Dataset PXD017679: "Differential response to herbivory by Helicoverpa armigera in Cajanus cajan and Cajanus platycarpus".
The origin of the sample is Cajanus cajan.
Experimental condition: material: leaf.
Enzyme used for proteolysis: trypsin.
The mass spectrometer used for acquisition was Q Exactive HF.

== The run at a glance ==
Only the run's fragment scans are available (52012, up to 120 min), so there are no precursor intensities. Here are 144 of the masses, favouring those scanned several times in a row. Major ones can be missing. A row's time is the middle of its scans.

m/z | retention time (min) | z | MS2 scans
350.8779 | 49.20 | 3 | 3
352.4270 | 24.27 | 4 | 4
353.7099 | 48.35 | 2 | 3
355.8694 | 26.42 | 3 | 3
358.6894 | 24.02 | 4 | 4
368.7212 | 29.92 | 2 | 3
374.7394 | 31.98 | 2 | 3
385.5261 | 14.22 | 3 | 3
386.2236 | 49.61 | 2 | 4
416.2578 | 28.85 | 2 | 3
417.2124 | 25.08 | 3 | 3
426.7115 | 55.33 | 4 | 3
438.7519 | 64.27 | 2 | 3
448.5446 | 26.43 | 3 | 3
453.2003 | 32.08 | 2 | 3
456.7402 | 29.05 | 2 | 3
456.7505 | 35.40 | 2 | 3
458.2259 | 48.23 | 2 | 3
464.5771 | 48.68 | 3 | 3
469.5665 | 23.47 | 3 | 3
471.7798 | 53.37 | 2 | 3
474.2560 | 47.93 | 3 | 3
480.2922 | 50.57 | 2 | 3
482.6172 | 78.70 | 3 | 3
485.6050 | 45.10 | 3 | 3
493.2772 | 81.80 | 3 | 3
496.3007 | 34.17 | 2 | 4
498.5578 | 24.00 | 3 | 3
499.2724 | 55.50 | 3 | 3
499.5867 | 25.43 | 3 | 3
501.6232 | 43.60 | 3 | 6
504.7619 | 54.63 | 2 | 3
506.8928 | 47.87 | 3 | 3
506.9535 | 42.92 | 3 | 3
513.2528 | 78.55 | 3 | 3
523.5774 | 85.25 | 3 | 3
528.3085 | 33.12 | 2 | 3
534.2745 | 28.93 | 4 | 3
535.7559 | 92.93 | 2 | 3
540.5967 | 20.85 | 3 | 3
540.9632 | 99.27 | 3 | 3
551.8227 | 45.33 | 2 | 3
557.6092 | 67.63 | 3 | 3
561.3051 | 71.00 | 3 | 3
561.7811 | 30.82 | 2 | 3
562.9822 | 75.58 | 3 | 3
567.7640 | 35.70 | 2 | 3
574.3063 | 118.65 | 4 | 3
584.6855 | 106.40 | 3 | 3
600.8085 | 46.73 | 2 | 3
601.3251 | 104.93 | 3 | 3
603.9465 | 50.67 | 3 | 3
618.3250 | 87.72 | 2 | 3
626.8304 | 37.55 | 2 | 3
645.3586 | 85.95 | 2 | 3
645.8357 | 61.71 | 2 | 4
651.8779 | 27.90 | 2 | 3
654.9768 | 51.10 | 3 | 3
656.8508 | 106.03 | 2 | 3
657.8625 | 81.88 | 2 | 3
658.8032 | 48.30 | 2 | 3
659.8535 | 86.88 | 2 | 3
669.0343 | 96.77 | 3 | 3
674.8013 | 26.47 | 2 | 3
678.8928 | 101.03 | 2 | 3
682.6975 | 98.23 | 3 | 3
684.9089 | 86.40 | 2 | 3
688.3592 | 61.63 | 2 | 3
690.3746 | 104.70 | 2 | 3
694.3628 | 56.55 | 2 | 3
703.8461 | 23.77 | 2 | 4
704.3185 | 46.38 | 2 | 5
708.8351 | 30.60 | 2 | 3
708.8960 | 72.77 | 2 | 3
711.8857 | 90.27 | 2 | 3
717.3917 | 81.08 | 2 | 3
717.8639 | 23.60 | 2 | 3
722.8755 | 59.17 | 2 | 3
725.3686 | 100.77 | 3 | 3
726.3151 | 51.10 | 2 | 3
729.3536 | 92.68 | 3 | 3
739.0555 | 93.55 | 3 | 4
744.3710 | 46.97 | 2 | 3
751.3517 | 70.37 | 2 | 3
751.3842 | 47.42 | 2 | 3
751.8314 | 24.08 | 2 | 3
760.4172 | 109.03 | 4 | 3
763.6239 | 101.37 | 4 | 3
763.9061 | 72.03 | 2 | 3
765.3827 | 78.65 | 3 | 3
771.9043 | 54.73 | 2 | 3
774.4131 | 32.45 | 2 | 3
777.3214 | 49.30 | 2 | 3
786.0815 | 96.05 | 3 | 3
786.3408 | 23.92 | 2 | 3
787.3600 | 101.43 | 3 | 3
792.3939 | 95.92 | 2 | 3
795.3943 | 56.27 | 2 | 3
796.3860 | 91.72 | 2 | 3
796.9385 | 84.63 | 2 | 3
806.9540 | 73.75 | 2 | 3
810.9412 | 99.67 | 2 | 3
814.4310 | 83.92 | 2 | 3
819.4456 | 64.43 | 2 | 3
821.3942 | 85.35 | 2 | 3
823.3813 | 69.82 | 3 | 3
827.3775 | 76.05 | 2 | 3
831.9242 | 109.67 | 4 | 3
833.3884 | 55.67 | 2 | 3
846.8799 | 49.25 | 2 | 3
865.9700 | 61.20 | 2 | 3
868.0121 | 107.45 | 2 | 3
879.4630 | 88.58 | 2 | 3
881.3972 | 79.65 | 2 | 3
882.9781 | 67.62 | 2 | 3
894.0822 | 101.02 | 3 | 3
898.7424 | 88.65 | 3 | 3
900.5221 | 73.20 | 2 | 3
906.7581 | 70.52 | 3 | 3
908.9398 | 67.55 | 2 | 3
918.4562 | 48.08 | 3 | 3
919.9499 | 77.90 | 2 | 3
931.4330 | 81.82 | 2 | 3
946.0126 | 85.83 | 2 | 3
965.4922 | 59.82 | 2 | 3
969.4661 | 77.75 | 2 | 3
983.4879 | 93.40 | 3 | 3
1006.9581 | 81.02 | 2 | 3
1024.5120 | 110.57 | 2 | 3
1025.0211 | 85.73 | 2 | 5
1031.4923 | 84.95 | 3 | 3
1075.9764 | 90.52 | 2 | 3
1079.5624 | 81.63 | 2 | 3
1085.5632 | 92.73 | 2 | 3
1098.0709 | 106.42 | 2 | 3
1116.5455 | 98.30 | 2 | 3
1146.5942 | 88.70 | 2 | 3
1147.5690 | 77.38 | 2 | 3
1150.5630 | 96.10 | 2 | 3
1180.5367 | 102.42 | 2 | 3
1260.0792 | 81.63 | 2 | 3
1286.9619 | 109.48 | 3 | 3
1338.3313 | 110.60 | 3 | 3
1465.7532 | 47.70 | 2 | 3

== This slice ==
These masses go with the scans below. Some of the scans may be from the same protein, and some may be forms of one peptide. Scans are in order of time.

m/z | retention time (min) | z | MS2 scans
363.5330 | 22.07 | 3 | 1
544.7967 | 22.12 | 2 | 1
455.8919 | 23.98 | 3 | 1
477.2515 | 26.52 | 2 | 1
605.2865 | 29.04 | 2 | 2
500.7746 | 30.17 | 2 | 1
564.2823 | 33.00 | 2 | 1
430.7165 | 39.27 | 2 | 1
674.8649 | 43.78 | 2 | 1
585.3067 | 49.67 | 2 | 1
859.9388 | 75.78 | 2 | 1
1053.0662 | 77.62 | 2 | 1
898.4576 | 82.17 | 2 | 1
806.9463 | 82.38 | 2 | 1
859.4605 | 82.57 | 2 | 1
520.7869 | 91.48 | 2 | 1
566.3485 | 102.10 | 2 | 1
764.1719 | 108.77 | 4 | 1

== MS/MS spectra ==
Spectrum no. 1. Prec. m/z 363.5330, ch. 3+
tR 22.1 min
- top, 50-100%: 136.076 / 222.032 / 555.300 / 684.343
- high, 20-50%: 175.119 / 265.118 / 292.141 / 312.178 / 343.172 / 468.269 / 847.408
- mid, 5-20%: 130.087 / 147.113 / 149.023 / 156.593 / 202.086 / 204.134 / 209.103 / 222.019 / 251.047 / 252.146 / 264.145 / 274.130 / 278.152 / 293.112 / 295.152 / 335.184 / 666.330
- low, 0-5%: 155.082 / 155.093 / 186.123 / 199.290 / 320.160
Matched peaks: 175.12 y1 +R; 312.18 y2 +H; 156.59 y2^2+; 468.27 y4 +GV; 555.30 y5 +S; 278.15 y5^2+; 684.34 y6 +E; 847.41 y7 +Y; 295.15 y2-17; 666.33 y6-18; 265.12 int(YE-28); 293.11 int(YE); 136.08 imm(Y)
Candidate: LKYESGVHR
Conf.: 99%

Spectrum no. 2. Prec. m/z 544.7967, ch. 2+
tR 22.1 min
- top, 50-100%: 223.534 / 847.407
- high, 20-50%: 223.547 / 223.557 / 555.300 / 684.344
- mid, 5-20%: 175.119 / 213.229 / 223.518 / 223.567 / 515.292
The same neutral mass as scan 1, at another charge and at about the same time. The peaks in common include scan 1's y1, y5, y6 and y7.
Matched peaks: 175.12 y1 +R; 555.30 y5; 684.34 y6 +E; 847.41 y7 +Y
Candidate: LKYESGVHR
Conf.: 99%

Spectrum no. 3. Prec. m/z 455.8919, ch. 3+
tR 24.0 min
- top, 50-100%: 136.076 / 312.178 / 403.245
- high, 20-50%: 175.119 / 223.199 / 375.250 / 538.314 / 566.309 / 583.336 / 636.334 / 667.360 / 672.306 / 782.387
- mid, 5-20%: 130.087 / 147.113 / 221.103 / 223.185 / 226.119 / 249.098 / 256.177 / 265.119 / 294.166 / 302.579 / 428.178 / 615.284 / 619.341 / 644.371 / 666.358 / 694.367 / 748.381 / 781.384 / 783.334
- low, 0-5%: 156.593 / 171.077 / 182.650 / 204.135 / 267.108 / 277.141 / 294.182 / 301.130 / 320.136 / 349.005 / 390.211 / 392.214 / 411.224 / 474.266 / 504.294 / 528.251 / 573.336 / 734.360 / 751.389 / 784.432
Matched peaks: 175.12 y1 +R; 312.18 y2 +H; 156.59 y2^2+; 528.25 y4 +TD; 615.28 y5 +S; 672.31 y6 +G; 256.18 b2 +RV; 403.25 b3 +F; 566.31 b4 +Y; 694.37 b5 +Q; 751.39 b6 +G; 294.17 y2-18; 783.33 y7-17; 734.36 b6-17; 375.25 a3; 538.31 a4; 136.08 imm(Y)
Candidate: RVFYQGSTDHR
Conf.: 99%

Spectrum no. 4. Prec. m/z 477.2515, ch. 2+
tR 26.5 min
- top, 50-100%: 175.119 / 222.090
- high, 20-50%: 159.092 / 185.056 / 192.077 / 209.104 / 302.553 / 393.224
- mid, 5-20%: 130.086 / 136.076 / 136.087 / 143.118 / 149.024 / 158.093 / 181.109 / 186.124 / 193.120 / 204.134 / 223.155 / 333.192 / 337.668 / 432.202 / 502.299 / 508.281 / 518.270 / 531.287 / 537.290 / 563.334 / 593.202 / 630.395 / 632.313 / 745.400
Matched peaks: 333.19 y2 +WK; 518.27 y4 +GQ; 632.31 y5 +N; 745.40 y6 +L; 209.10 b2 +AH; 130.09 y1-17; 181.11 a2; 159.09 imm(W)
Candidate: AHLNGQWK
Conf.: 85%

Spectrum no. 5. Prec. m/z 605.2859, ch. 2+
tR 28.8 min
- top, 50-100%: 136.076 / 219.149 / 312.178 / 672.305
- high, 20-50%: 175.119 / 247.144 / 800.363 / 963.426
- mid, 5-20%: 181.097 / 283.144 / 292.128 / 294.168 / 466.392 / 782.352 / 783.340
Against scan 3, this peptide measures about 156.10 Da lighter. The peaks in common include that scan's y1, y2 and y6. Shifted by that mass: scan 3's b3 to 247.14 (b2 here).
Matched peaks: 175.12 y1 +R; 312.18 y2 +H; 672.31 y6; 800.36 y7 +Q; 963.43 y8 +Y; 247.14 b2 +VF; 294.17 y2-18; 782.35 y7-18; 783.34 y7-17; 219.15 a2; 292.13 int(YQ); 136.08 imm(Y)
Candidate: VFYQGSTDHR
Conf.: 99%

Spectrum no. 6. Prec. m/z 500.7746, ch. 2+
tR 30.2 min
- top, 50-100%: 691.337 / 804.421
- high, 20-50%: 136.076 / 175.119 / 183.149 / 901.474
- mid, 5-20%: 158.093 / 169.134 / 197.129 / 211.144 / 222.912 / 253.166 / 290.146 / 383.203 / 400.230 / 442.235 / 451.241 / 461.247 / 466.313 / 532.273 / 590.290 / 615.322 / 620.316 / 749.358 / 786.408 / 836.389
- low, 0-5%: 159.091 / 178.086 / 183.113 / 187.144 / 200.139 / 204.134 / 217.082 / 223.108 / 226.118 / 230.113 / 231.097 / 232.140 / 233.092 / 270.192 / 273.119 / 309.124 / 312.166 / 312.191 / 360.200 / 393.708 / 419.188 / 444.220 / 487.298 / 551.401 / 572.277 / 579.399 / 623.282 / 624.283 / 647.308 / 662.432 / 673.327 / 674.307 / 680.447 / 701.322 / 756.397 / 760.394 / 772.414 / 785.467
Matched peaks: 175.12 y1 +R; 232.14 y2 +G; 360.20 y3 +Q; 461.25 y4 +T; 590.29 y5 +E; 691.34 y6 +T; 804.42 y7 +L; 901.47 y8 +P; 451.24 y8^2+; 197.13 b2 +VP; 158.09 y1-17; 444.22 y4-17; 572.28 y5-18; 673.33 y6-18; 674.31 y6-17; 786.41 y7-18; 393.71 y7-18^2+; 442.24 y8-18^2+; 169.13 a2; 183.15 int(PL-28); 211.14 int(PL); 230.11 int(TQ); 231.10 int(TE); 312.19 int(PLT)
Candidate: VPLTETQGR
Conf.: 99%

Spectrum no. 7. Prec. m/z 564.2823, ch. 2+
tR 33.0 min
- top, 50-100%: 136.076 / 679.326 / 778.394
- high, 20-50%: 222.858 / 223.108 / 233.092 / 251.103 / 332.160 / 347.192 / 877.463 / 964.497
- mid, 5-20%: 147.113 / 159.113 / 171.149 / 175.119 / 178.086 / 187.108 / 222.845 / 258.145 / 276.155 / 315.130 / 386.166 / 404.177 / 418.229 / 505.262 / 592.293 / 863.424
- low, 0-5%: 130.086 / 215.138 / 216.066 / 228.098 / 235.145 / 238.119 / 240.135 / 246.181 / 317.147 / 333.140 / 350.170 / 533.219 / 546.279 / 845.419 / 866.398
Matched peaks: 147.11 y1 +K; 276.16 y2 +E; 347.19 y3 +A; 418.23 y4 +A; 505.26 y5 +S; 592.29 y6 +S; 679.33 y7 +S; 778.39 y8 +V; 877.46 y9 +V; 964.50 y10 +S; 251.10 b2 +YS; 350.17 b3 +V; 130.09 y1-17; 258.15 y2-18; 233.09 b2-18; 332.16 b3-18; 223.11 a2; 159.11 int(SV-28); 187.11 int(SV); 317.15 int(SSAA); 333.14 int(SSSA); 136.08 imm(Y)
Candidate: YSVVSSSAAEK
Conf.: 99%

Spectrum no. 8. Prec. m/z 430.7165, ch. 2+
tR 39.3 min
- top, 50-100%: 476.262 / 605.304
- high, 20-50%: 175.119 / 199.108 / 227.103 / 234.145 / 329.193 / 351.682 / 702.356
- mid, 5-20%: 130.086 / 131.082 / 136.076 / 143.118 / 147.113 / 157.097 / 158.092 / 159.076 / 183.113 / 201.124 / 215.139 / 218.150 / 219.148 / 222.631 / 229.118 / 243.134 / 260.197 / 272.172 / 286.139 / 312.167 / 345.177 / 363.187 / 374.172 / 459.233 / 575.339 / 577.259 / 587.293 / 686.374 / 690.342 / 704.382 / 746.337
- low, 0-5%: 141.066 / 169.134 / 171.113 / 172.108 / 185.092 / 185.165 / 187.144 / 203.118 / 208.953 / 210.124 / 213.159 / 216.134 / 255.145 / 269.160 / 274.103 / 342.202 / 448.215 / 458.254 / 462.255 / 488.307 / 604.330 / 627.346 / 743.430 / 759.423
Matched peaks: 175.12 y1 +R; 329.19 y3 +PG; 476.26 y4 +F; 605.30 y5 +E; 702.36 y6 +P; 351.68 y6^2+; 159.08 b2 +GT; 158.09 y1-17; 312.17 y3-17; 458.25 y4-18; 459.23 y4-17; 587.29 y5-18; 141.07 b2-18; 131.08 a2; 171.11 int(TP-28); 199.11 int(TP); 227.10 int(PE); 374.17 int(PEF)
Candidate: GTPEFPGR
Conf.: 98%

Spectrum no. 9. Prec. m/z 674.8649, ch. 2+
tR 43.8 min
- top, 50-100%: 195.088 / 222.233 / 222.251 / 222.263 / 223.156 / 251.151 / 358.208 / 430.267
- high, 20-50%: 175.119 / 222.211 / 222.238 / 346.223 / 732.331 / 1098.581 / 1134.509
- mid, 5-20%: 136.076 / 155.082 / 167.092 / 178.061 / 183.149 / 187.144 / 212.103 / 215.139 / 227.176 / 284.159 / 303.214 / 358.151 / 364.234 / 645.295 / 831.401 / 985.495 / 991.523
Matched peaks: 175.12 y1 +R; 985.50 y8; 1098.58 y9 +L; 251.15 b2 +HL; 364.23 b3 +L; 346.22 b3-18; 223.16 a2
Candidate: HLLNIIDPEER
Conf.: 85%

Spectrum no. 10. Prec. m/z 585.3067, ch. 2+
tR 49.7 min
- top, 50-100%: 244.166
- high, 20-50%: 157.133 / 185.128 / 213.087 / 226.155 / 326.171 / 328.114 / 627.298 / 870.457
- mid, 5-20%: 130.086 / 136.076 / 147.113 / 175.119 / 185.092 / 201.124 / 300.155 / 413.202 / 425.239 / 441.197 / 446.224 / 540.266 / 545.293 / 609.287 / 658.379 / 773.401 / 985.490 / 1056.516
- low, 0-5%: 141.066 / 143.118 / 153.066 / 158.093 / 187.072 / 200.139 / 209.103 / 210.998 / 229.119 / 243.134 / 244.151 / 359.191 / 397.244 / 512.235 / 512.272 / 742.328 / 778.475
Matched peaks: 147.11 y1 +K; 244.17 y2 +P; 359.19 y3 +D; 446.22 y4 +S; 545.29 y5 +V; 658.38 y6 +I; 773.40 y7 +D; 870.46 y8 +P; 985.49 y9 +D; 1056.52 y10 +A; 185.13 b2 +LA; 300.16 b3 +D; 512.24 b5 +PD; 130.09 y1-17; 226.16 y2-18; 157.13 a2; 185.09 int(DP-28); 187.07 int(AD); 201.12 int(DI-28); 213.09 int(DP); 229.12 int(DI); 326.17 int(PDI); 328.11 int(DPD); 425.24 int(PDIV); 441.20 int(DPDI); 512.27 int(PDIVS); 627.30 int(PDIVSD)
Candidate: LADPDIVSDPK
Conf.: 99%

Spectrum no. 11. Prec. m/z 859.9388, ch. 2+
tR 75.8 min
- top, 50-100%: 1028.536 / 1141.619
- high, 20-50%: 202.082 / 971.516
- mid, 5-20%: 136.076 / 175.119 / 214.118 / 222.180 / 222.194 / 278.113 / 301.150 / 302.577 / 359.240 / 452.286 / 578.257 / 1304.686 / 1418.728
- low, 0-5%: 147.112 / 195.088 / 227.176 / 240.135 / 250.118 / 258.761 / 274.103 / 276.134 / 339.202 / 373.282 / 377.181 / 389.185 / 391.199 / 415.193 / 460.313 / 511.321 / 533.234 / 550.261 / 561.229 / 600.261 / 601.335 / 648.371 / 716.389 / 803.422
Matched peaks: 175.12 y1 +R; 359.24 y3 +IA; 716.39 y6 +VEE; 803.42 y7 +S; 971.52 y9 +PA; 1028.54 y10 +G; 1141.62 y11 +L; 1304.69 y12 +Y; 1418.73 y13 +N; 202.08 b2 +SN; 301.15 b3 +V; 415.19 b4 +N; 578.26 b5 +Y; 561.23 b5-17; 550.26 a5; 214.12 int(NV); 250.12 int(NY-28); 278.11 int(NY); 339.20 int(LGPA); 377.18 int(VNY); 391.20 int(NYL); 136.08 imm(Y)
Candidate: SNVNYLGPASVEEIAR
Conf.: 99%

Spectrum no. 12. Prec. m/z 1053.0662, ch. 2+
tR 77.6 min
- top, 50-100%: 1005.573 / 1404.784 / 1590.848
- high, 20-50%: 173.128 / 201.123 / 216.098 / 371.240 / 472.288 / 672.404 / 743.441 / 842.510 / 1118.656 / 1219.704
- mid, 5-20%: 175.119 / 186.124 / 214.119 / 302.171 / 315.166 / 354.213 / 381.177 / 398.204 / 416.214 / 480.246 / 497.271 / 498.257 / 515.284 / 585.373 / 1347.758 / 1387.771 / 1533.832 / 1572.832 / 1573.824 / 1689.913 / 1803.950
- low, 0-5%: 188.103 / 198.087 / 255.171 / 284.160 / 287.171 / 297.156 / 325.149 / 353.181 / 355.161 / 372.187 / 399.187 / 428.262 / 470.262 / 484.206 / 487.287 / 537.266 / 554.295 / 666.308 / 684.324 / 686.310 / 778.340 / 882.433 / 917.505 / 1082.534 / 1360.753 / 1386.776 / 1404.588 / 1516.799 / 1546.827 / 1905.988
Matched peaks: 1118.66 y9; 1219.70 y10 +T; 1590.85 y15; 1689.91 y16 +V; 1803.95 y17 +N; 201.12 b2 +TV; 302.17 b3 +T; 416.21 b4 +N; 515.28 b5 +V; 1533.83 b15; 354.21 y3-18; 672.40 y12-18^2+; 1572.83 y15-18; 1573.82 y15-17; 284.16 b3-18; 398.20 b4-18; 399.19 b4-17; 497.27 b5-18; 498.26 b5-17; 554.30 b6-18; 1516.80 b15-17; 173.13 a2; 487.29 a5; 186.12 int(NV-28); 188.10 int(TN-28); 198.09 int(TN-18); 214.12 int(NV); 216.10 int(TN); 297.16 int(VTN-18); 315.17 int(VTN); 372.19 int(TNVG)
Candidate: TVTNVGDGAATYRVKVTQPK
Conf.: 90%

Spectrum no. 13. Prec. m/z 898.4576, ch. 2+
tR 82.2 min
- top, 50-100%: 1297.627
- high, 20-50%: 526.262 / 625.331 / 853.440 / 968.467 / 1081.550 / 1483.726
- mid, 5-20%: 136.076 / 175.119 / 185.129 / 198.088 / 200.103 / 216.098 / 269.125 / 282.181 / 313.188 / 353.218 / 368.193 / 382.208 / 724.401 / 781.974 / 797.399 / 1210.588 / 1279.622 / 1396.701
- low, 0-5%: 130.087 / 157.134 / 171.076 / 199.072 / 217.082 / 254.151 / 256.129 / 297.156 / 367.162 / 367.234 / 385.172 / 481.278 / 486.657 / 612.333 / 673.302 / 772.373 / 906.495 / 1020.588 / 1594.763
Matched peaks: 175.12 y1 +R; 526.26 y4 +STY; 625.33 y5 +V; 724.40 y6 +V; 853.44 y7 +E; 968.47 y8 +D; 1081.55 y9 +L; 1210.59 y10 +E; 1297.63 y11 +S; 1396.70 y12 +V; 1483.73 y13 +S; 185.13 b2 +LA; 313.19 b3 +Q; 1279.62 y11-18; 1594.76 y14-17; 797.40 y14-18^2+; 382.21 b4-18; 481.28 b5-18; 157.13 a2; 198.09 int(QS-18); 199.07 int(SE-18); 200.10 int(AQ); 216.10 int(QS); 217.08 int(SE); 136.08 imm(Y)
Candidate: LAQSVSELDEVVSTYR
Conf.: 99%

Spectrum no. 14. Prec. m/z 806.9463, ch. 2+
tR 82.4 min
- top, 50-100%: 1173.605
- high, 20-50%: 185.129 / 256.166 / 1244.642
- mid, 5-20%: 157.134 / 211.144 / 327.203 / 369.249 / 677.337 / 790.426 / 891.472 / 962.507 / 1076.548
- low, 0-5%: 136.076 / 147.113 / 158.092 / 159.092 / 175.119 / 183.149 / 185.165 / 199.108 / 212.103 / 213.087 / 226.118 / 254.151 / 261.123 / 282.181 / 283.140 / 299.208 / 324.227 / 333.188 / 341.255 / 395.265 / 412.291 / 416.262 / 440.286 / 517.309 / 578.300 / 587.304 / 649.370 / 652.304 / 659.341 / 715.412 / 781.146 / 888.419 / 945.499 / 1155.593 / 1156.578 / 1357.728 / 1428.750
Matched peaks: 175.12 y1 +R; 333.19 y3 +AS; 517.31 y5 +AI; 677.34 y6 +C(cam); 790.43 y7 +L; 891.47 y8 +T; 962.51 y9 +A; 1076.55 y10 +N; 1173.61 y11 +P; 587.30 y11^2+; 1244.64 y12 +A; 1357.73 y13 +L; 185.13 b2 +AI; 256.17 b3 +A; 369.25 b4 +L; 440.29 b5 +A; 158.09 y1-17; 1155.59 y11-18; 1156.58 y11-17; 578.30 y11-18^2+; 157.13 a2; 341.26 a4; 412.29 a5; 212.10 int(PN); 282.18 int(LAP); 283.14 int(APN)
Candidate: AIALAPNATLC(cam)AIASR
Conf.: 99%

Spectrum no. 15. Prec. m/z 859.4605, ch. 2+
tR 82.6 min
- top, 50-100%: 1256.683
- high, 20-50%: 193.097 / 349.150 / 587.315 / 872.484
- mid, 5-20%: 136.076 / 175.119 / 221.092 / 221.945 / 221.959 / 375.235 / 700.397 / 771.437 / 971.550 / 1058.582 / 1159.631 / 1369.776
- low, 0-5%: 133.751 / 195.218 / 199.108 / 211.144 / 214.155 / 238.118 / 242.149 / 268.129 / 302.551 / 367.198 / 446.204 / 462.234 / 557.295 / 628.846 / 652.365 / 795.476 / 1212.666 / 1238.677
Matched peaks: 175.12 y1 +R; 375.24 y3 +VT; 587.32 y5 +PD; 700.40 y6 +L; 771.44 y7 +A; 872.48 y8 +T; 971.55 y9 +V; 1058.58 y10 +S; 1159.63 y11 +T; 1256.68 y12 +P; 628.85 y12^2+; 1369.78 y13 +L; 221.09 b2 +GY; 349.15 b3 +Q; 462.23 b4 +L; 1238.68 y12-18; 193.10 a2; 199.11 int(PT); 211.14 int(LP); 214.16 int(QL-28); 242.15 int(QL); 557.30 int(PTSVTA); 136.08 imm(Y)
Candidate: GYQLPTSVTALPDVTR
Conf.: 99%

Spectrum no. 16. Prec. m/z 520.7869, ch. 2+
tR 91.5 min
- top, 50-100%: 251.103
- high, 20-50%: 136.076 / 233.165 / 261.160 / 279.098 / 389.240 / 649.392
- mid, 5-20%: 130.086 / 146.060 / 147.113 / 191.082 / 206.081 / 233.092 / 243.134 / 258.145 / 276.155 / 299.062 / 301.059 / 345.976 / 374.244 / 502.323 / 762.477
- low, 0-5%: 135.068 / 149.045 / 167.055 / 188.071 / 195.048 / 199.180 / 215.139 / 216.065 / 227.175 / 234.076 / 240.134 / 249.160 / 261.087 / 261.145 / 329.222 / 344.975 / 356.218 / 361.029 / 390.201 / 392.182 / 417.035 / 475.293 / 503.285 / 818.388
Matched peaks: 147.11 y1 +K; 276.16 y2 +E; 389.24 y3 +L; 502.32 y4 +I; 649.39 y5 +F; 762.48 y6 +L; 279.10 b2 +DY; 392.18 b3 +L; 130.09 y1-17; 258.15 y2-18; 261.09 b2-18; 251.10 a2; 199.18 int(IL-28); 215.14 int(LE-28); 227.18 int(IL); 233.17 int(LF-28); 243.13 int(LE); 261.16 int(LF); 356.22 int(ILE); 374.24 int(LFI); 503.29 int(FILE); 136.08 imm(Y)
Candidate: DYLFILEK
Conf.: 98%

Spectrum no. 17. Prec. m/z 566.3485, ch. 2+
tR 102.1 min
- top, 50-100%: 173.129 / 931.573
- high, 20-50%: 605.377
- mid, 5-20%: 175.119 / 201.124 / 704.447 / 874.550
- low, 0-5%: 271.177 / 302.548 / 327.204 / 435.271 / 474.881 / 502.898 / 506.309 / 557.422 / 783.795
Matched peaks: 175.12 y1 +R; 435.27 y3 +FL; 506.31 y4 +A; 605.38 y5 +V; 704.45 y6 +V; 874.55 y8 +GL; 931.57 y9 +G; 201.12 b2 +TV; 271.18 y2-17; 173.13 a2; 327.20 int(VGGL)
Candidate: TVGGLVVAFLR
Conf.: 99%

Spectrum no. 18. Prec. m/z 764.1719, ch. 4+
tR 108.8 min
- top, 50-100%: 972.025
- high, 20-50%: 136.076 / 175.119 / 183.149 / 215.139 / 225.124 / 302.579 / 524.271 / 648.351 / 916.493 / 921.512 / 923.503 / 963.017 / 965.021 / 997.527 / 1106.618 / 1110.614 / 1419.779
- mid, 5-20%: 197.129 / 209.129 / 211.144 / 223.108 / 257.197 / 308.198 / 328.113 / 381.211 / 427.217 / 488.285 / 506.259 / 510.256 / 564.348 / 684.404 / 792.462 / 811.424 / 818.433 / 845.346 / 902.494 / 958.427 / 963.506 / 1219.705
Matched peaks: -
Candidate: not identified

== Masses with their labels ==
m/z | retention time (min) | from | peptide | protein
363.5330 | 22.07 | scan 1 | LKYESGVHR | Peptide chain release factor 1 (A0A151TWB3)
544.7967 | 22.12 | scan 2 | LKYESGVHR | Peptide chain release factor 1 (A0A151TWB3)
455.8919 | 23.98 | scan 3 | RVFYQGSTDHR | glutathione-specific gamma-glutamylcyclotransferase (A0A151TWM3)
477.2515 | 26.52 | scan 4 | AHLNGQWK | chlorophyllase (A0A151R9D2)
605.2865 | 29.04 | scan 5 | VFYQGSTDHR | glutathione-specific gamma-glutamylcyclotransferase (A0A151TWM3)
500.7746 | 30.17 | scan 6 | VPLTETQGR | Peptide chain release factor 1 (A0A151TWB3)
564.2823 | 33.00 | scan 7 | YSVVSSSAAEK | Peptide chain release factor 1 (A0A151TWB3)
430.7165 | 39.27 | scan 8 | GTPEFPGR | glutathione-specific gamma-glutamylcyclotransferase (A0A151TWM3)
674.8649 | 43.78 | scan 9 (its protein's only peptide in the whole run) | HLLNIIDPEER | Uncharacterized protein (A0A151TH46) (rests on one peptide)
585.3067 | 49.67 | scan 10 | LADPDIVSDPK | Peptide chain release factor 1 (A0A151TWB3)
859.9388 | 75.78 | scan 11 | SNVNYLGPASVEEIAR | glutathione-specific gamma-glutamylcyclotransferase (A0A151TWM3)
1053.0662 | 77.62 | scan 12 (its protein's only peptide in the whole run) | TVTNVGDGAATYRVKVTQPK | Subtilisin-like protease (A0A151U5K8) (rests on one peptide)
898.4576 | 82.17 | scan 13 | LAQSVSELDEVVSTYR | Peptide chain release factor 1 (A0A151TWB3)
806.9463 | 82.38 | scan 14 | AIALAPNATLC(cam)AIASR | Oxidoreductase At4g09670 (A0A151U9K5)
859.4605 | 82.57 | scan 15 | GYQLPTSVTALPDVTR | Oxidoreductase At4g09670 (A0A151U9K5)
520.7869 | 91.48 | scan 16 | DYLFILEK | glutathione-specific gamma-glutamylcyclotransferase (A0A151TWM3)
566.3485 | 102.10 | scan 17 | TVGGLVVAFLR | chlorophyllase (A0A151R9D2)
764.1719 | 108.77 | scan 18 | not assigned | -

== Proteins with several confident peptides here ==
- Scans 1, 2, 6, 7, 10 and 13: 5 peptides of Peptide chain release factor 1 (KK1_010581, A0A151TWB3). These scans cover residues 84-94, 99-114, 211-221, 240-248 and 252-260 of its 428 residues.
- Scans 3, 5, 8, 11 and 16: 5 peptides of glutathione-specific gamma-glutamylcyclotransferase (KK1_010613, A0A151TWM3). These scans cover residues 318-336, 390-405 and 419-426 of its 453 residues.
- Scans 4 and 17: 2 peptides of chlorophyllase (KK1_039545, A0A151R9D2). These scans cover residues 274-292 of its 318 residues.
- Scans 14 and 15: 2 peptides of Oxidoreductase At4g09670 (KK1_020224, A0A151U9K5). These scans cover residues 26-41 and 203-218 of its 363 residues.